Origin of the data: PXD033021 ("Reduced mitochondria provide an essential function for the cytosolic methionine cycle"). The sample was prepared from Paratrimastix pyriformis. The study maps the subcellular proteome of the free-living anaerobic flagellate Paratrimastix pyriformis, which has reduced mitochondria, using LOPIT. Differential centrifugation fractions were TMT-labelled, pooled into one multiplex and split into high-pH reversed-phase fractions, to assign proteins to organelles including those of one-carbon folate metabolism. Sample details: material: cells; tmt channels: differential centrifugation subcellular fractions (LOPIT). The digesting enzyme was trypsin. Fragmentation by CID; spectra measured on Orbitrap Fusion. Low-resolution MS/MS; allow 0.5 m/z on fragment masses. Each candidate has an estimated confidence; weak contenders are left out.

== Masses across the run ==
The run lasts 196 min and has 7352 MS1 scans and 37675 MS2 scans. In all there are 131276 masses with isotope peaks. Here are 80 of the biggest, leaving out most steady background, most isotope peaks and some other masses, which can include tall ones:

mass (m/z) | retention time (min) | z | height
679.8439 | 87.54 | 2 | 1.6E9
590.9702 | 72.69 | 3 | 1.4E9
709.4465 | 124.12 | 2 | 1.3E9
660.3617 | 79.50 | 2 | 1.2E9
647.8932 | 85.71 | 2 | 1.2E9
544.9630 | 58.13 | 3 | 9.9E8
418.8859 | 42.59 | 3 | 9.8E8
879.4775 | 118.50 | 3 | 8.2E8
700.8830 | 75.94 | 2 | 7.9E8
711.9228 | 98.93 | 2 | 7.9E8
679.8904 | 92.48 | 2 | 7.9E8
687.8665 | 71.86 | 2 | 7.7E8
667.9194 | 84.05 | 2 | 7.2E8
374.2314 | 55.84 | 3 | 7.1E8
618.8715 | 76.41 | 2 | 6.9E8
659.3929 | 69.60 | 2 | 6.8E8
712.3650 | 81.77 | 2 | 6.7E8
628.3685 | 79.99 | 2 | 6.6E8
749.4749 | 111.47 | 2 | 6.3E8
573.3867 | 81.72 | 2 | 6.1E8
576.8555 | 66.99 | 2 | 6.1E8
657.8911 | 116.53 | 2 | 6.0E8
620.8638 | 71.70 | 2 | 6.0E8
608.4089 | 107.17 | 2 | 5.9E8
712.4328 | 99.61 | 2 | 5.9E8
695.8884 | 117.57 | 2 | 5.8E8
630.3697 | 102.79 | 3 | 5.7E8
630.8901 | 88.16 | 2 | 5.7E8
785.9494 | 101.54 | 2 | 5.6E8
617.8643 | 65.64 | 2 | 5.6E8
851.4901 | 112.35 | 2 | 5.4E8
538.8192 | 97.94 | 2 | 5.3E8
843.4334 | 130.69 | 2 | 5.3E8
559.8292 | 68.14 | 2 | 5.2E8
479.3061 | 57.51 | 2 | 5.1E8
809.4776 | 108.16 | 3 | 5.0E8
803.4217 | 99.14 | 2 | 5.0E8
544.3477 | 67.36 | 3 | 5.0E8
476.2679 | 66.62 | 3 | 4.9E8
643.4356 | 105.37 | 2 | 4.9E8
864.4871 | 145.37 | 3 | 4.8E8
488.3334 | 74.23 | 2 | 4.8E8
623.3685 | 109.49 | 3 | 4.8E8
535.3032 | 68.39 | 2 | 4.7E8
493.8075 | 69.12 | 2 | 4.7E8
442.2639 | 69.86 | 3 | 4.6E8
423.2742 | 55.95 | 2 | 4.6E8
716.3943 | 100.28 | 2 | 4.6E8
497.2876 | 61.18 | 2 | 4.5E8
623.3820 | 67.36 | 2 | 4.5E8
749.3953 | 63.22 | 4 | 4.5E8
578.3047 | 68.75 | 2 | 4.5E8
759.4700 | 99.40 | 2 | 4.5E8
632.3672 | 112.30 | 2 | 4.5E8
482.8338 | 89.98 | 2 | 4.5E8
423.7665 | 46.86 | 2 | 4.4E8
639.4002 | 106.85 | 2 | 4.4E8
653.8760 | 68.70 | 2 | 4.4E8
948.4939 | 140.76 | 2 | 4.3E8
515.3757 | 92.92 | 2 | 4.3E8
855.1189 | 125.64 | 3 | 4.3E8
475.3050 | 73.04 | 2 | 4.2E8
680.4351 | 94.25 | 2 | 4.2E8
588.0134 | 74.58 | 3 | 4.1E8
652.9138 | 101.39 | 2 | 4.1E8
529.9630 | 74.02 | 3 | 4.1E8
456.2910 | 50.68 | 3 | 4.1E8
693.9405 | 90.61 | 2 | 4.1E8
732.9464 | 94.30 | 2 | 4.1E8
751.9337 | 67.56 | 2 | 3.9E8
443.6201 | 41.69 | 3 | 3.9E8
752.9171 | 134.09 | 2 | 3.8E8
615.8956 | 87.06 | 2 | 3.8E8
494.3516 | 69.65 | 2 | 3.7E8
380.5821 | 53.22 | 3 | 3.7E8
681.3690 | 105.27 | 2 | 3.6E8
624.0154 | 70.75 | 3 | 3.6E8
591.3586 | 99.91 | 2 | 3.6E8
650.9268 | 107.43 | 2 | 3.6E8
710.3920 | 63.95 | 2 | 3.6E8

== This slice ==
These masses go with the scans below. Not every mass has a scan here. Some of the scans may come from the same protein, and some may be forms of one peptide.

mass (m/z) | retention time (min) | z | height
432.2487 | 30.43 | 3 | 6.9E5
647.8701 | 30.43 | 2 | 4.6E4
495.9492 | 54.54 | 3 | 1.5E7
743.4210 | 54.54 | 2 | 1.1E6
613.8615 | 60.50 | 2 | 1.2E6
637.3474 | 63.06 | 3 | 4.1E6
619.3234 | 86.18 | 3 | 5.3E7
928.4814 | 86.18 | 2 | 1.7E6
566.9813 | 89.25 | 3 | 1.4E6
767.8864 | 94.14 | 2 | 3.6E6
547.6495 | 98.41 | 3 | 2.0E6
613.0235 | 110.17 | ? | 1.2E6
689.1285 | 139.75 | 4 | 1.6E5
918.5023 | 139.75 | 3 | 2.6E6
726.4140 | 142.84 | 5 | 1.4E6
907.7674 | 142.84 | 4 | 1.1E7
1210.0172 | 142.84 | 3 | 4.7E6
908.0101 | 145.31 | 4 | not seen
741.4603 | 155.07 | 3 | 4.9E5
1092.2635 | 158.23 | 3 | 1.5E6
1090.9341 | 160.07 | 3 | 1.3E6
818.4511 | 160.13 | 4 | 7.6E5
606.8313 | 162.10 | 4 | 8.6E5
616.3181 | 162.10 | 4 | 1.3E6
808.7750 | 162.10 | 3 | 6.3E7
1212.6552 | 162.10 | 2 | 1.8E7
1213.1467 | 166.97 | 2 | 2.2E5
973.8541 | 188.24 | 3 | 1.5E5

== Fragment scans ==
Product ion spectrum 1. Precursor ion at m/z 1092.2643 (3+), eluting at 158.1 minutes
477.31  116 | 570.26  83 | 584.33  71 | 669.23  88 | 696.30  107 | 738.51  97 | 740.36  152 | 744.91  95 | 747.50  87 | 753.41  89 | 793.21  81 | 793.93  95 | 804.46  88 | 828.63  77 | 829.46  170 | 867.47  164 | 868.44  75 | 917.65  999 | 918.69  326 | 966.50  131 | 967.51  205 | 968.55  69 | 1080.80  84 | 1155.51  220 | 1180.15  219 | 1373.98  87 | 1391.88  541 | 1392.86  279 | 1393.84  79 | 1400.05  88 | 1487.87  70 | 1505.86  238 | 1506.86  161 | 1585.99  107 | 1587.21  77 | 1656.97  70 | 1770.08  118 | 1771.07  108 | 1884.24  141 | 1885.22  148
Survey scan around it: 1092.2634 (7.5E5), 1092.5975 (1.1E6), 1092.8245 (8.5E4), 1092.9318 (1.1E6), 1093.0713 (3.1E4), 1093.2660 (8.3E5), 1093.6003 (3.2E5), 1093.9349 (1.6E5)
Identified fragments:
- 477.31: y(2) +TK[+229.1629]
- 738.51: y(4) +W[+3.9949]A
- 867.47: y(5) +E
- 966.50: y(6) +V
- 1391.88: y(10)
- 696.30: y(10)^2+
- 1505.86: y(11) +N
- 753.41: y(11)^2+
- 584.33: b(4)
- 747.50: b(5) +Y
- 804.46: b(6) +G
- 917.65: b(7) +L
- 1585.99: b(14)
- 793.93: b(14)^2+
- 1656.97: b(15) +A
- 1770.08: b(16) +L
- 1884.24: b(17) +N
- 1155.51: b(21)^2+
- 1400.05: b(25)^2+
- 1487.87: y(11)-H2O
- 868.44: y(5) M+1
- 918.69: b(7) M+1
- 1392.86: y(10) M+1
- 1506.86: y(11) M+1
- 1771.07: b(16) M+1
- 1885.22: b(17) M+1
ID: [+229.1629]-VLAAYGLPGGQTEVALNPEQAVEW[+3.9949]ATK[+229.1629] 40% / something unlisted 60%
Protein: Acetyl-CoA synthetase (PAPYR_1269, A0ABQ8UX06), if the peptide is right

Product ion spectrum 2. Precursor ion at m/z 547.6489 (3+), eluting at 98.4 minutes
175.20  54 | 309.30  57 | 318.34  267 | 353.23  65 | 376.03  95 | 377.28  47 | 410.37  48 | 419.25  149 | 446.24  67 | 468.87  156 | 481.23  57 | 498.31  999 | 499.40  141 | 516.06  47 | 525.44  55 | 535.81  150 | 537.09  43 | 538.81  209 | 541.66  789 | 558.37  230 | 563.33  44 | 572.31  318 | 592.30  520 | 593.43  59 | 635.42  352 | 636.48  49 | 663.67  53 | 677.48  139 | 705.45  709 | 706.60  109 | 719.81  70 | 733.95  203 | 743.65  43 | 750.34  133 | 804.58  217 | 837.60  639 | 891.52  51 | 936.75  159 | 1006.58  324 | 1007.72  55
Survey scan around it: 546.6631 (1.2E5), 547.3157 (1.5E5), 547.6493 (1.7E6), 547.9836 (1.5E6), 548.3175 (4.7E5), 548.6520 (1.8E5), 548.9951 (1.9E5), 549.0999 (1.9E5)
Identified fragments:
- 175.20: y(1) +R
- 498.31: y(4) +PLI
- 635.42: y(5) +H
- 318.34: y(5)^2+
- 750.34: y(6) +D
- 376.03: y(6)^2+
- 837.60: y(7) +S
- 419.25: y(7)^2+
- 936.75: y(8) +V
- 468.87: y(8)^2+
- 525.44: y(9)^2+ +L
- 592.30: b(3) +[+229.1629]-FSQ
- 705.45: b(4) +L
- 804.58: b(5) +V
- 891.52: b(6) +S
- 1006.58: b(7) +D
- 572.31: b(8)^2+ +H
- 733.95: b(11)^2+ +PLI
- 410.37: y(7)-H2O^2+
- 563.33: b(8)-H2O^2+
- 677.48: b(10)^2+ or a(4)
- 541.66: prec-H2O^3+
- 499.40: y(4) M+1
- 593.43: b(3) M+1
- 636.48: y(5) M+1
- 706.60: b(4) M+1
- 1007.72: b(7) M+1
ID: [+229.1629]-FSQLVSDHPLIR 99%
Protein: Acetyl-CoA synthetase (PAPYR_1269, A0ABQ8UX06)

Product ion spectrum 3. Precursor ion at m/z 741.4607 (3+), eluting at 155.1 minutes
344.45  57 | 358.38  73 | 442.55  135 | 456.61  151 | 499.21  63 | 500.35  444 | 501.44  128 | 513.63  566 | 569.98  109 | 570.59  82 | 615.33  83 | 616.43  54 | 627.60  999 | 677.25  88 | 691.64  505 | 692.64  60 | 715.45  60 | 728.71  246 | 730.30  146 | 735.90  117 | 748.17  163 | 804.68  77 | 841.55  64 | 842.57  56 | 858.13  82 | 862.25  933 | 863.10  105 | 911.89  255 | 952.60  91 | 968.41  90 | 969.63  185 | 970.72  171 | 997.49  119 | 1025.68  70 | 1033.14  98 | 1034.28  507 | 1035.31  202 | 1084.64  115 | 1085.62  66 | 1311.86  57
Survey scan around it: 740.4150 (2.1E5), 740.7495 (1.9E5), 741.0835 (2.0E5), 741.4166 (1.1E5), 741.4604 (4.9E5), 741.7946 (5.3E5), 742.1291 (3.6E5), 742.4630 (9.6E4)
Identified fragments:
- 500.35: y(4)
- 615.33: y(5) +D
- 841.55: y(7) +LI
- 969.63: y(8) +Q
- 1084.64: y(9) +D
- 1311.86: y(11) +NI
- 715.45: b(3) +[+229.1629]-GK[+229.1629]A
- 358.38: b(3)^2+
- 456.61: b(5)^2+ +PV
- 1025.68: b(6) +N
- 513.63: b(6)^2+
- 569.98: b(7)^2+ +I
- 627.60: b(8)^2+ +D
- 691.64: b(9)^2+ +Q
- 748.17: b(10)^2+ +L
- 804.68: b(11)^2+ +I
- 862.25: b(12)^2+ +D
- 911.89: b(13)^2+ +V
- 952.60: y(8)-NH3
- 968.41: b(14)^2+ or y(15)^2+
- 501.44: y(4) M+1
- 1085.62: y(9) M+1
ID: [+229.1629]-GK[+229.1629]APVNIDQLIDVILR 99%
Protein: Acetyl-CoA synthetase (PAPYR_1269, A0ABQ8UX06)

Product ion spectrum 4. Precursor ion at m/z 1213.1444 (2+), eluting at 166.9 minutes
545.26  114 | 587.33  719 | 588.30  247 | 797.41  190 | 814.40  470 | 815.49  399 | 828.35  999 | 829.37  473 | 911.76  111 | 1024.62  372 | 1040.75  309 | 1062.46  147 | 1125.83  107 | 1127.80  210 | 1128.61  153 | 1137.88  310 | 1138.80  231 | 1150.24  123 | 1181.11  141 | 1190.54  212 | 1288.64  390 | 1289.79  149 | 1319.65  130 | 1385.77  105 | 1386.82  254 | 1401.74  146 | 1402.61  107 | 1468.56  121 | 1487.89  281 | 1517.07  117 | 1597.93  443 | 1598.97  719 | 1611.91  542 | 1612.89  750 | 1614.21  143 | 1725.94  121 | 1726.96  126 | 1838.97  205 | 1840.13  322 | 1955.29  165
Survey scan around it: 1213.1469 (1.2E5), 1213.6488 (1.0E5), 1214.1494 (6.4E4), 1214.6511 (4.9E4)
Identified fragments: none made
ID: unidentified

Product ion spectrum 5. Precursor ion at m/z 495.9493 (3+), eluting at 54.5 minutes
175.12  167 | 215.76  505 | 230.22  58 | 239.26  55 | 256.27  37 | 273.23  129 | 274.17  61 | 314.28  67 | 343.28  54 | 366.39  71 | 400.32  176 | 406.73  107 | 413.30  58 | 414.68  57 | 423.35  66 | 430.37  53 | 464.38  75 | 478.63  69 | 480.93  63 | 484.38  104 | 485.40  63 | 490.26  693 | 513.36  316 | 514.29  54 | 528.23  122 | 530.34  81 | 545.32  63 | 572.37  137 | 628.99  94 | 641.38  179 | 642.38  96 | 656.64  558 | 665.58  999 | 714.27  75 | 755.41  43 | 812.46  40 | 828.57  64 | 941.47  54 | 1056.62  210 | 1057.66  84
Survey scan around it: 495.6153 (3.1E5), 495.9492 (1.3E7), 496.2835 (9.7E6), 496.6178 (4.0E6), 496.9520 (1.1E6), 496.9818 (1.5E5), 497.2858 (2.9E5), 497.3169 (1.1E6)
Identified fragments:
- 175.12: y(1) +R
- 430.37: y(3) +VR
- 215.76: y(3)^2+
- 545.32: y(4) +D
- 273.23: y(4)^2+
- 366.39: y(6)^2+ +GE
- 423.35: y(7)^2+ +N
- 572.37: y(10)^2+ +GLQ
- 343.28: b(1) +[+229.1629]-L
- 400.32: b(2) +G
- 513.36: b(3) +L
- 641.38: b(4) +Q
- 755.41: b(5) +N
- 812.46: b(6) +G
- 406.73: b(6)^2+
- 941.47: b(7) +E
- 1056.62: b(8) +D
- 656.64: b(10)^2+ +VR
- 314.28: y(2)-NH3
- 413.30: y(3)-NH3
- 528.23: y(4)-NH3
- 490.26: prec-H2O^3+
- 514.29: b(3) M+1
- 642.38: b(4) M+1
- 1057.66: b(8) M+1
ID: [+229.1629]-LGLQNGEDVRR 99%
Protein: Acetyl-CoA synthetase (PAPYR_1269, A0ABQ8UX06)

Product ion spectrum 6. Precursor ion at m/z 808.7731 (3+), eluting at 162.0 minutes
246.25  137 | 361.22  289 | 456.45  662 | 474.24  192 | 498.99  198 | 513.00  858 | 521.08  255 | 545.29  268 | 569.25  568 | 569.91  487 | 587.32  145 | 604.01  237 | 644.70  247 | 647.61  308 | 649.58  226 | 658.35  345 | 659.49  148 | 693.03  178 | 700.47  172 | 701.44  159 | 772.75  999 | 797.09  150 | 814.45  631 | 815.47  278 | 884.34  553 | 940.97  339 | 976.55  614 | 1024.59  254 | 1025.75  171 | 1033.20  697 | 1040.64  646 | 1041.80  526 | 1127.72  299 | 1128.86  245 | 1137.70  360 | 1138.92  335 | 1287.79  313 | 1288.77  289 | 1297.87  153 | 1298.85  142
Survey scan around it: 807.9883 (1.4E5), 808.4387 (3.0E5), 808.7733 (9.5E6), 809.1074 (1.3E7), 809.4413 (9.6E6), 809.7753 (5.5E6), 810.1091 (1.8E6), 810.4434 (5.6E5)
Identified fragments:
- 246.25: y(2) +AR
- 361.22: y(3) +D
- 474.24: y(4) +L
- 545.29: y(5) +A
- 658.35: y(6) +L
- 1040.64: y(10)
- 521.08: y(10)^2+
- 1127.72: y(11) +S
- 1287.79: y(12) +C[+57.0215]
- 644.70: y(12)^2+
- 587.32: b(3) +[+229.1629]-ELD
- 700.47: b(4) +I
- 814.45: b(5) +N
- 456.45: b(6)^2+ +P
- 1024.59: b(7) +L
- 513.00: b(7)^2+
- 1137.70: b(8) +L
- 1297.87: b(9) +C[+57.0215]
- 649.58: b(9)^2+
- 693.03: b(10)^2+ +S
- 884.34: b(14)^2+
- 940.97: b(15)^2+ +L
- 797.09: y(15)-H2O^2+
- 659.49: y(6) M+1
- 815.47: b(5) M+1
- 1025.75: b(7) M+1
- 1041.80: y(10) M+1
- 1128.86: y(11) M+1
- 1288.77: y(12) M+1
- 1298.85: b(9) M+1
ID: [+229.1629]-ELDINPLLC[+57.0215]SPDGILALDAR 99%
Protein: Acetyl-CoA synthetase (PAPYR_1269, A0ABQ8UX06)

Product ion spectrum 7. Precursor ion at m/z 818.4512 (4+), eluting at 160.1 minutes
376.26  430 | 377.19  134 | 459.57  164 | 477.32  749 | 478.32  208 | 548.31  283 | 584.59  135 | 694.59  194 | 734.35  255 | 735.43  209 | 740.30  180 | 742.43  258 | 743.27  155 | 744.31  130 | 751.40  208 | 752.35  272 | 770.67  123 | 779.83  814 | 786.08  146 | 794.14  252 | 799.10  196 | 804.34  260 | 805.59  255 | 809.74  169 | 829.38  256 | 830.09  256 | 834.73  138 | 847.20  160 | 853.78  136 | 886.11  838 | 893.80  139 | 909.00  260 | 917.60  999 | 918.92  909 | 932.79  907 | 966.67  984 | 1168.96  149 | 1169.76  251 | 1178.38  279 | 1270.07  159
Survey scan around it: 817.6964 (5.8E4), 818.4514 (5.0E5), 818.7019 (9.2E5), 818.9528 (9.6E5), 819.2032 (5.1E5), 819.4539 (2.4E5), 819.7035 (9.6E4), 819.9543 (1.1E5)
Identified fragments:
- 376.26: y(1) +K[+229.1629]
- 477.32: y(2) +T
- 548.31: y(3) +A
- 734.35: y(4) +W
- 694.59: y(10)^2+
- 751.40: y(11)^2+ +N
- 804.34: b(6)
- 917.60: b(7) +L
- 829.38: b(15)^2+
- 377.19: y(1) M+1
- 478.32: y(2) M+1
ID: [+229.1629]-VLAAYGLPGGQTEVALNPEQAVEWATK[+229.1629] 90%
Protein: Acetyl-CoA synthetase (PAPYR_1269, A0ABQ8UX06)

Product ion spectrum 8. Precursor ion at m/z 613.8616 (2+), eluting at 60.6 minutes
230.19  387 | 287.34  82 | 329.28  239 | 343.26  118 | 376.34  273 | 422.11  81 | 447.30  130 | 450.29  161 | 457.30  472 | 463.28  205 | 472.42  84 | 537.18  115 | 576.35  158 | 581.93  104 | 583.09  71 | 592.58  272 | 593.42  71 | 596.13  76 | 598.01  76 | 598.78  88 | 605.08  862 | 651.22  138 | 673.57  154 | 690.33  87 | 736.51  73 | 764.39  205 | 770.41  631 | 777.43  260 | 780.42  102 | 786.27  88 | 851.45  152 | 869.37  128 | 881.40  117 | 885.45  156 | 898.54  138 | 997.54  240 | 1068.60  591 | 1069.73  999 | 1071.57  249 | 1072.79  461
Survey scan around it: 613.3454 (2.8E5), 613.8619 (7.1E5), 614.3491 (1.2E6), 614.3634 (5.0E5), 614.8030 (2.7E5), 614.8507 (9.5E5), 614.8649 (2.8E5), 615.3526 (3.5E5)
Identified fragments:
- 376.34: y(1) +K[+229.1629]
- 463.28: y(2) +S
- 576.35: y(3) +L
- 690.33: y(4) +N
- 777.43: y(5) +S
- 450.29: b(2) +[+229.1629]-GY
- 537.18: b(3) +S
- 651.22: b(4) +N
- 764.39: b(5) +L
- 851.45: b(6) +S
- 422.11: a(2)
- 736.51: a(5)
- 605.08: prec-H2O^2+
ID: [+229.1629]-GYSNLSK[+229.1629] 99%
Protein: Calpain-type cysteine protease ADL1 (PAPYR_1190, A0ABQ8USC0)

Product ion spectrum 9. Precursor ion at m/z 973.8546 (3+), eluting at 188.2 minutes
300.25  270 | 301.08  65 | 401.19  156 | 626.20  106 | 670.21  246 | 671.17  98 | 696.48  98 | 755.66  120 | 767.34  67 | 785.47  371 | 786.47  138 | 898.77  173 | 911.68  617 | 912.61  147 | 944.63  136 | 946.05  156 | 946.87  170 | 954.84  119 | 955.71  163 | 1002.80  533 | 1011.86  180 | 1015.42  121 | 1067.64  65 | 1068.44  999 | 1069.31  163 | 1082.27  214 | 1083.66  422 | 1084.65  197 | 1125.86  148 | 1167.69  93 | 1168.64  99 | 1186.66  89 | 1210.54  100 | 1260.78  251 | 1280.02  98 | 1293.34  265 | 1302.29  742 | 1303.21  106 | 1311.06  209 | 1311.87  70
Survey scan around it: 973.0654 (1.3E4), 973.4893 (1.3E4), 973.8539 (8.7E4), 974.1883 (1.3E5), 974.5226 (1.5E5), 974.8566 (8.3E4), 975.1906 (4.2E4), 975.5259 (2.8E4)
Identified fragments:
- 300.25: y(3) +PIA
- 401.19: y(4) +T
- 670.21: y(7) +PAT
- 785.47: y(8) +D
- 898.77: y(9) +L
- 1083.66: b(7)
- 755.66: b(11)^2+
- 911.68: b(14)^2+ +AQL
- 1068.44: b(17)^2+ +SLL
- 1125.86: b(18)^2+ +D
- 1311.06: b(22)^2+
- 767.34: y(8)-H2O
- 1067.64: y(21)-H2O^2+
- 946.05: b(15)-H2O^2+
- 1002.80: b(16)-H2O^2+
- 1011.86: b(16)^2+ or y(10)
- 671.17: y(7) M+1
- 786.47: y(8) M+1
- 1084.65: b(7) M+1
ID: [+229.1629]-LYVYTDVPEAEAQLSLLDPATTPIA 90%
Protein: Calpain-type cysteine protease ADL1 (PAPYR_1190, A0ABQ8USC0)

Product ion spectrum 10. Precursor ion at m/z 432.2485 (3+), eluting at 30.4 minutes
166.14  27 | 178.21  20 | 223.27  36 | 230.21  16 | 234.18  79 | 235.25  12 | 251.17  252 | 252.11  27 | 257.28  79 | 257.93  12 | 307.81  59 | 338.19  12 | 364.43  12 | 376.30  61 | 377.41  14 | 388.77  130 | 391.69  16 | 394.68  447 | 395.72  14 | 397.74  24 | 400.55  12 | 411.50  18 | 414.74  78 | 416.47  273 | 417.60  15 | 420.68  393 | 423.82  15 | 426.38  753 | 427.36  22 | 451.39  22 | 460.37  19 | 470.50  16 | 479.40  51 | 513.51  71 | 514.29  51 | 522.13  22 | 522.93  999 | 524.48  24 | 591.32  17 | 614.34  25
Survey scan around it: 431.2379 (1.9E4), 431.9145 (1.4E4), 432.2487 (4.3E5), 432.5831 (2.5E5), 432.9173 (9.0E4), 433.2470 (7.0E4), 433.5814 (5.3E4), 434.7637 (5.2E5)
Identified fragments:
- 376.30: y(1) +K[+229.1629]
- 513.51: y(2) +H
- 257.28: y(2)^2+
- 614.34: y(3) +T
- 414.74: y(5)^2+ +TI
- 479.40: y(6)^2+ +E
- 522.93: y(7)^2+ +S
- 394.68: y(8)^3+ +H
- 251.17: b(2) +LH
- 388.77: y(8)-H2O^3+
- 223.27: a(2)
- 426.38: prec-H2O^3+
- 377.41: y(1) M+1
ID: LHSETITHK[+229.1629] 99%
Protein: Acetyl-CoA synthetase (PAPYR_1269, A0ABQ8UX06)

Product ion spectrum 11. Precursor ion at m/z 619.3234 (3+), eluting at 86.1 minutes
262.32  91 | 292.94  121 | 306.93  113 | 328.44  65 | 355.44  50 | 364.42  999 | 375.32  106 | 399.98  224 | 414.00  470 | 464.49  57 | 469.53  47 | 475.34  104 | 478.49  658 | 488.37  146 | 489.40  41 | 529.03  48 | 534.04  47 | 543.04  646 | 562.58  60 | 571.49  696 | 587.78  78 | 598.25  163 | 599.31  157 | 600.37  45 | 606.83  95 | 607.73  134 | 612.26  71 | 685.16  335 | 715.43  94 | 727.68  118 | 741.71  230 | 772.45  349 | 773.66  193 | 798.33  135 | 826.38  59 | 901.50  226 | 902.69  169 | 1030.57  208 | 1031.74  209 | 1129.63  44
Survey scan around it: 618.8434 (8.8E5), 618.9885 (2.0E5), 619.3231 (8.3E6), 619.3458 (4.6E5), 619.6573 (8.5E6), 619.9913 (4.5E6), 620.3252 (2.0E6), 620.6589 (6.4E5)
Identified fragments:
- 262.32: y(2) +SR
- 375.32: y(3) +L
- 488.37: y(4) +I
- 715.43: y(6) +VQ
- 772.45: y(7) +G
- 901.50: y(8) +E
- 1030.57: y(9) +E
- 1129.63: y(10) +V
- 475.34: b(3) +[+229.1629]-MGG
- 306.93: b(4)^2+ +H
- 364.42: b(5)^2+ +D
- 826.38: b(6) +V
- 414.00: b(6)^2+
- 478.49: b(7)^2+ +E
- 543.04: b(8)^2+ +E
- 571.49: b(9)^2+ +G
- 685.16: b(11)^2+ +VQ
- 741.71: b(12)^2+ +I
- 489.40: y(4) M+1
- 902.69: y(8) M+1
ID: [+229.1629]-MGGHDVEEGVQILSR 99%
Protein: Acetyl-CoA synthetase (PAPYR_1269, A0ABQ8UX06)

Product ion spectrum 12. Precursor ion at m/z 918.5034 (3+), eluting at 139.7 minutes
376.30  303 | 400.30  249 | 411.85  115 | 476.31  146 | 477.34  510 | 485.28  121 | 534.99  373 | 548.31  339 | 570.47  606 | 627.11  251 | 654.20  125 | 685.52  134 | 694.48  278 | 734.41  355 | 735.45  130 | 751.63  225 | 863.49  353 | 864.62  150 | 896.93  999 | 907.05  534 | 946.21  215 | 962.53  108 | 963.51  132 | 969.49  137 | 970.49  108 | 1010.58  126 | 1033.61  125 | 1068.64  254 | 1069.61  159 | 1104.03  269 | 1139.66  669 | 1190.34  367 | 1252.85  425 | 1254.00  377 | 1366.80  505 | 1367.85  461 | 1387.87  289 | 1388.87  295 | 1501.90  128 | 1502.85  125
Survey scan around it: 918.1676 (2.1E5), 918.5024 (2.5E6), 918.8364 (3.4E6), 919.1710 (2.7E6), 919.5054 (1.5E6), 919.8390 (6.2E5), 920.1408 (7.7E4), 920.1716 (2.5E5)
Against scan 7, the neutral mass is about 517.29 Da lighter. The peaks in common include scan 7's y(1), y(2), y(3), y(4), y(10)^2+ and y(11)^2+. Shifted by that mass, divided by the ion's charge: that scan's b(7) to 400.30 (b(2) here), b(15)^2+ to 570.47 (b(10)^2+ here).
Identified fragments:
- 376.30: y(1) +K[+229.1629]
- 477.34: y(2) +T
- 548.31: y(3) +A
- 734.41: y(4) +W
- 863.49: y(5) +E
- 962.53: y(6) +V
- 1033.61: y(7) +A
- 1387.87: y(10) +PEQ
- 694.48: y(10)^2+
- 1501.90: y(11) +N
- 751.63: y(11)^2+
- 400.30: b(2) +[+229.1629]-GL
- 969.49: b(8)
- 485.28: b(8)^2+
- 1068.64: b(9) +V
- 534.99: b(9)^2+
- 1139.66: b(10) +A
- 570.47: b(10)^2+
- 1252.85: b(11) +L
- 627.11: b(11)^2+
- 1366.80: b(12) +N
- 896.93: b(16)^2+
- 946.21: b(17)^2+ +V
- 1010.58: b(18)^2+ +E
- 1104.03: b(19)^2+ +W
- 735.45: y(4) M+1
- 864.62: y(5) M+1
- 970.49: b(8) M+1
- 1069.61: b(9) M+1
- 1254.00: b(11) M+1
- 1367.85: b(12) M+1
- 1388.87: y(10) M+1
- 1502.85: y(11) M+1
ID: [+229.1629]-GLPGGQTEVALNPEQAVEWATK[+229.1629] 99%
Protein: Acetyl-CoA synthetase (PAPYR_1269, A0ABQ8UX06)

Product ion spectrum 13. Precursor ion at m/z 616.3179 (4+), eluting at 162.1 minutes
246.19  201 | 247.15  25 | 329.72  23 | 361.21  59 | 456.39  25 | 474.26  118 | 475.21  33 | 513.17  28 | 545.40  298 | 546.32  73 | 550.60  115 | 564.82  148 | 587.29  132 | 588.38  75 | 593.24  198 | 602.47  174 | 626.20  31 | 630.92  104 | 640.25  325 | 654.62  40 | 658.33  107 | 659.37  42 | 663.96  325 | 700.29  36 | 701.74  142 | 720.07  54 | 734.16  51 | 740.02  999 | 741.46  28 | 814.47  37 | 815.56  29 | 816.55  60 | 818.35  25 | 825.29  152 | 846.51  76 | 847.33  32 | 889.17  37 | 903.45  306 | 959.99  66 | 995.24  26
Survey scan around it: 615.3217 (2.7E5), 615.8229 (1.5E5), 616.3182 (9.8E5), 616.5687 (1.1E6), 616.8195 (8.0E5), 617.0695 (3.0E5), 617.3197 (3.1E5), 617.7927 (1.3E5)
Identified fragments:
- 246.19: y(2) +AR
- 361.21: y(3) +D
- 474.26: y(4) +L
- 545.40: y(5) +A
- 658.33: y(6) +L
- 329.72: y(6)^2+
- 720.07: y(13)^2+
- 825.29: y(15)^2+ +PL
- 587.29: b(3) +[+229.1629]-ELD
- 700.29: b(4) +I
- 814.47: b(5) +N
- 741.46: b(11)^2+
- 846.51: b(13)^2+ +D[+37.9469]G
- 995.24: b(16)^2+ +ILA
- 475.21: y(4) M+1
- 546.32: y(5) M+1
- 659.37: y(6) M+1
ID: [+229.1629]-ELDINPLLC[+57.0215]SPDGILALDAR with a calcium ion in place of two protons (+37.947 Da) (unlocalised) 40% / something unlisted 60%
Protein: Acetyl-CoA synthetase (PAPYR_1269, A0ABQ8UX06), if the peptide is right

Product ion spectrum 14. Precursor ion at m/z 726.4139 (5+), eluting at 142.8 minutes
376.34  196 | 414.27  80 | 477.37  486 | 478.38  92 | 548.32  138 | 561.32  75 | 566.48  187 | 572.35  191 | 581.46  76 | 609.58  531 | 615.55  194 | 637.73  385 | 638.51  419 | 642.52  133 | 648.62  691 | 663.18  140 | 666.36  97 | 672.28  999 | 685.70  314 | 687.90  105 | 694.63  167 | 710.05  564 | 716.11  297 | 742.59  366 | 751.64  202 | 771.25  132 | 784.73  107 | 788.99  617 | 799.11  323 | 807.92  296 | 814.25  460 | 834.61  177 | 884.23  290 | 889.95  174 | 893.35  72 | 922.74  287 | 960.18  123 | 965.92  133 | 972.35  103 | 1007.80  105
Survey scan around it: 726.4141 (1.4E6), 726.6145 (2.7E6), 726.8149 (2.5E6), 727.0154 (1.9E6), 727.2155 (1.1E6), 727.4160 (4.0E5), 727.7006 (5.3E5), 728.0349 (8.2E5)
Against scan 7, this peptide measures about 357.26 Da heavier. Shared peaks include that scan's y(1), y(2), y(3), y(10)^2+ and y(11)^2+. Shifted by that mass, divided by the ion's charge: that scan's b(15)^2+ to 1007.80 (b(16)^2+ here).
Identified fragments:
- 376.34: y(1) +K[+229.1629]
- 477.37: y(2) +T
- 548.32: y(3) +A
- 694.63: y(10)^2+
- 751.64: y(11)^2+ +N
- 893.35: y(14)^2+ +VAL
- 922.74: b(14)^2+
- 972.35: b(15)^2+ +V
- 1007.80: b(16)^2+ +A
- 884.23: y(14)-H2O^2+
- 807.92: b(12)^2+ or y(12)^2+
- 478.38: y(2) M+1
ID: [+229.1629]-K[+229.1629]VLAAYGLPGGQTEVALNPEQAVEWATK[+229.1629] 90%
Protein: Acetyl-CoA synthetase (PAPYR_1269, A0ABQ8UX06)

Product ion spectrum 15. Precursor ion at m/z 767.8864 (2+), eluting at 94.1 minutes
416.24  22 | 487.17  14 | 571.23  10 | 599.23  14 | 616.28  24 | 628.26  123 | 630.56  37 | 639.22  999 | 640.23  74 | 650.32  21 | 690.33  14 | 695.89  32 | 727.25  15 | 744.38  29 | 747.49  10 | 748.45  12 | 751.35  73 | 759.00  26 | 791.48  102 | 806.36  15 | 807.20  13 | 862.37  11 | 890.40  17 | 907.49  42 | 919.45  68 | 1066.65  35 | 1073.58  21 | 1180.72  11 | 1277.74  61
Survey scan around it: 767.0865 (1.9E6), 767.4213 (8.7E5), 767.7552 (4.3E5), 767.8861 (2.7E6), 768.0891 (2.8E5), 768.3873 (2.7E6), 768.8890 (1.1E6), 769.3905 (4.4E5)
Identified fragments:
- 416.24: y(4)
- 628.26: y(6) +PD
- 791.48: y(7) +Y
- 919.45: y(8) +Q
- 1066.65: y(9) +F
- 1277.74: y(11) +PN
- 639.22: y(11)^2+
- 695.89: y(12)^2+ +I
- 616.28: b(6)
- 744.38: b(7) +Q
- 907.49: b(8) +Y
- 630.56: y(11)-H2O^2+
- 890.40: b(8)-NH3
- 759.00: prec-H2O^2+
ID: SGIPNFQYPDAAVR 99%
Protein: Acetyl-CoA synthetase (PAPYR_1269, A0ABQ8UX06)

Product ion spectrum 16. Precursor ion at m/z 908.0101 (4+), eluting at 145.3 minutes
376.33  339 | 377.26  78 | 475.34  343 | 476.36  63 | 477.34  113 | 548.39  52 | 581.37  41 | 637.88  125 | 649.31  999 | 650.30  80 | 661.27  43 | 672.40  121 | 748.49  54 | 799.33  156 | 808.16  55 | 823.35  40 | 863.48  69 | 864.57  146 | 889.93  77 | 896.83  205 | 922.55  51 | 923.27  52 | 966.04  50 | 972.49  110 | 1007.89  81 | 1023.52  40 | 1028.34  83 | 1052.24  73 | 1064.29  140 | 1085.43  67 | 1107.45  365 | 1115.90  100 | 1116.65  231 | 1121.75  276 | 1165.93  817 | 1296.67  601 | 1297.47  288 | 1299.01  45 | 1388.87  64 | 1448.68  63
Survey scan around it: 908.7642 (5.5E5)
Compared with scan 14, this peptide measures about 0.98 Da heavier. Shared peaks include that scan's b(14)^2+, b(15)^2+, b(16)^2+, y(1), y(2) and y(3).
Identified fragments:
- 376.33: y(1) +K[+229.1629]
- 477.34: y(2) +T
- 548.39: y(3) +A
- 863.48: y(5) +EW
- 637.88: b(8)^2+
- 922.55: b(14)^2+
- 972.49: b(15)^2+ +V
- 1007.89: b(16)^2+ +A
- 1064.29: b(17)^2+ +L
- 1121.75: b(18)^2+ +N[+0.9840]
- 1299.01: b(21)^2+ +PEQ
- 1448.68: b(24)^2+ +AVE
- 377.26: y(1) M+1
ID: [+229.1629]-K[+229.1629]VLAAYGLPGGQTEVALN[+0.9840]PEQAVEWATK[+229.1629] 55% / [+229.1629]-K[+229.1629]VLAAYGLPGGQ[+0.9840]TEVALNPEQAVEWATK[+229.1629] 25% / [+229.1629]-K[+229.1629]VLAAYGLPGGQTEVALNPEQ[+0.9840]AVEWATK[+229.1629] 10%
The site of the modification is ambiguous.
Protein: Acetyl-CoA synthetase (PAPYR_1269, A0ABQ8UX06)

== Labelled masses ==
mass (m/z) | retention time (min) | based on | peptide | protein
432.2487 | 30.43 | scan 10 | LHSETITHK[+229.1629] | Acetyl-CoA synthetase (A0ABQ8UX06)
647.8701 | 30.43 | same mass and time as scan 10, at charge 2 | LHSETITHK[+229.1629] | Acetyl-CoA synthetase (A0ABQ8UX06)
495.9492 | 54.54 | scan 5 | [+229.1629]-LGLQNGEDVRR | Acetyl-CoA synthetase (A0ABQ8UX06)
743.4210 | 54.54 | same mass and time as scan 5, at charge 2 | [+229.1629]-LGLQNGEDVRR | Acetyl-CoA synthetase (A0ABQ8UX06)
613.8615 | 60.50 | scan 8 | [+229.1629]-GYSNLSK[+229.1629] | Calpain-type cysteine protease ADL1 (A0ABQ8USC0)
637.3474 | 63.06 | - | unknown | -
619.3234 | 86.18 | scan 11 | [+229.1629]-MGGHDVEEGVQILSR | Acetyl-CoA synthetase (A0ABQ8UX06)
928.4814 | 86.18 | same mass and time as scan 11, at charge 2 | [+229.1629]-MGGHDVEEGVQILSR | Acetyl-CoA synthetase (A0ABQ8UX06)
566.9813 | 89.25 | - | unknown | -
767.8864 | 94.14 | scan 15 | SGIPNFQYPDAAVR | Acetyl-CoA synthetase (A0ABQ8UX06)
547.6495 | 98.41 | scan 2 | [+229.1629]-FSQLVSDHPLIR | Acetyl-CoA synthetase (A0ABQ8UX06)
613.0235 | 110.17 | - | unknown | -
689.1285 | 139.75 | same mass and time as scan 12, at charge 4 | [+229.1629]-GLPGGQTEVALNPEQAVEWATK[+229.1629] | Acetyl-CoA synthetase (A0ABQ8UX06)
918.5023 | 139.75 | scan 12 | [+229.1629]-GLPGGQTEVALNPEQAVEWATK[+229.1629] | Acetyl-CoA synthetase (A0ABQ8UX06)
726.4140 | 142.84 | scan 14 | [+229.1629]-K[+229.1629]VLAAYGLPGGQTEVALNPEQAVEWATK[+229.1629] | Acetyl-CoA synthetase (A0ABQ8UX06)
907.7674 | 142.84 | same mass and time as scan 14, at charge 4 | [+229.1629]-K[+229.1629]VLAAYGLPGGQTEVALNPEQAVEWATK[+229.1629] | Acetyl-CoA synthetase (A0ABQ8UX06)
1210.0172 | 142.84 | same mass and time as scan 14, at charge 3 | [+229.1629]-K[+229.1629]VLAAYGLPGGQTEVALNPEQAVEWATK[+229.1629] | Acetyl-CoA synthetase (A0ABQ8UX06)
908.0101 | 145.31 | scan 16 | [+229.1629]-K[+229.1629]VLAAYGLPGGQTEVALN[+0.9840]PEQAVEWATK[+229.1629] (site uncertain) | Acetyl-CoA synthetase (A0ABQ8UX06)
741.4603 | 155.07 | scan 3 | [+229.1629]-GK[+229.1629]APVNIDQLIDVILR | Acetyl-CoA synthetase (A0ABQ8UX06)
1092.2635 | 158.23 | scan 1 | [+229.1629]-VLAAYGLPGGQTEVALNPEQAVEW[+3.9949]ATK[+229.1629] (only a guess) | Acetyl-CoA synthetase (A0ABQ8UX06), if the peptide is right
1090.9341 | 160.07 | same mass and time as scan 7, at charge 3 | [+229.1629]-VLAAYGLPGGQTEVALNPEQAVEWATK[+229.1629] | Acetyl-CoA synthetase (A0ABQ8UX06)
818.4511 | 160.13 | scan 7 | [+229.1629]-VLAAYGLPGGQTEVALNPEQAVEWATK[+229.1629] | Acetyl-CoA synthetase (A0ABQ8UX06)
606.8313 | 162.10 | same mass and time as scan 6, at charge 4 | [+229.1629]-ELDINPLLC[+57.0215]SPDGILALDAR | Acetyl-CoA synthetase (A0ABQ8UX06)
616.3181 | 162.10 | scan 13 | [+229.1629]-ELDINPLLC[+57.0215]SPDGILALDAR, carrying a calcium ion in place of two protons (+37.947 Da) at an undetermined site (only a guess) | Acetyl-CoA synthetase (A0ABQ8UX06), if the peptide is right
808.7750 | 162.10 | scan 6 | [+229.1629]-ELDINPLLC[+57.0215]SPDGILALDAR | Acetyl-CoA synthetase (A0ABQ8UX06)
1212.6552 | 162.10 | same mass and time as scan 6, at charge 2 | [+229.1629]-ELDINPLLC[+57.0215]SPDGILALDAR | Acetyl-CoA synthetase (A0ABQ8UX06)
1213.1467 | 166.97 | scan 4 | unknown | -
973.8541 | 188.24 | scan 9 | [+229.1629]-LYVYTDVPEAEAQLSLLDPATTPIA | Calpain-type cysteine protease ADL1 (A0ABQ8USC0)

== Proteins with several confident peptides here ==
- Scans 2, 3, 5, 6, 7, 10, 11, 12, 14, 15 and 16: 10 peptides of Acetyl-CoA synthetase (PAPYR_1269, A0ABQ8UX06). These scans cover residues 547-575, 633-660, 669-677, 685-695 and 789-836 of its 862 residues. Scans 1 and 13 may belong here too.
- Scans 8 and 9: 2 peptides of Calpain-type cysteine protease ADL1 (PAPYR_1190, A0ABQ8USC0). These scans cover residues 1655-1661 and 1927-1951 of its 1951 residues.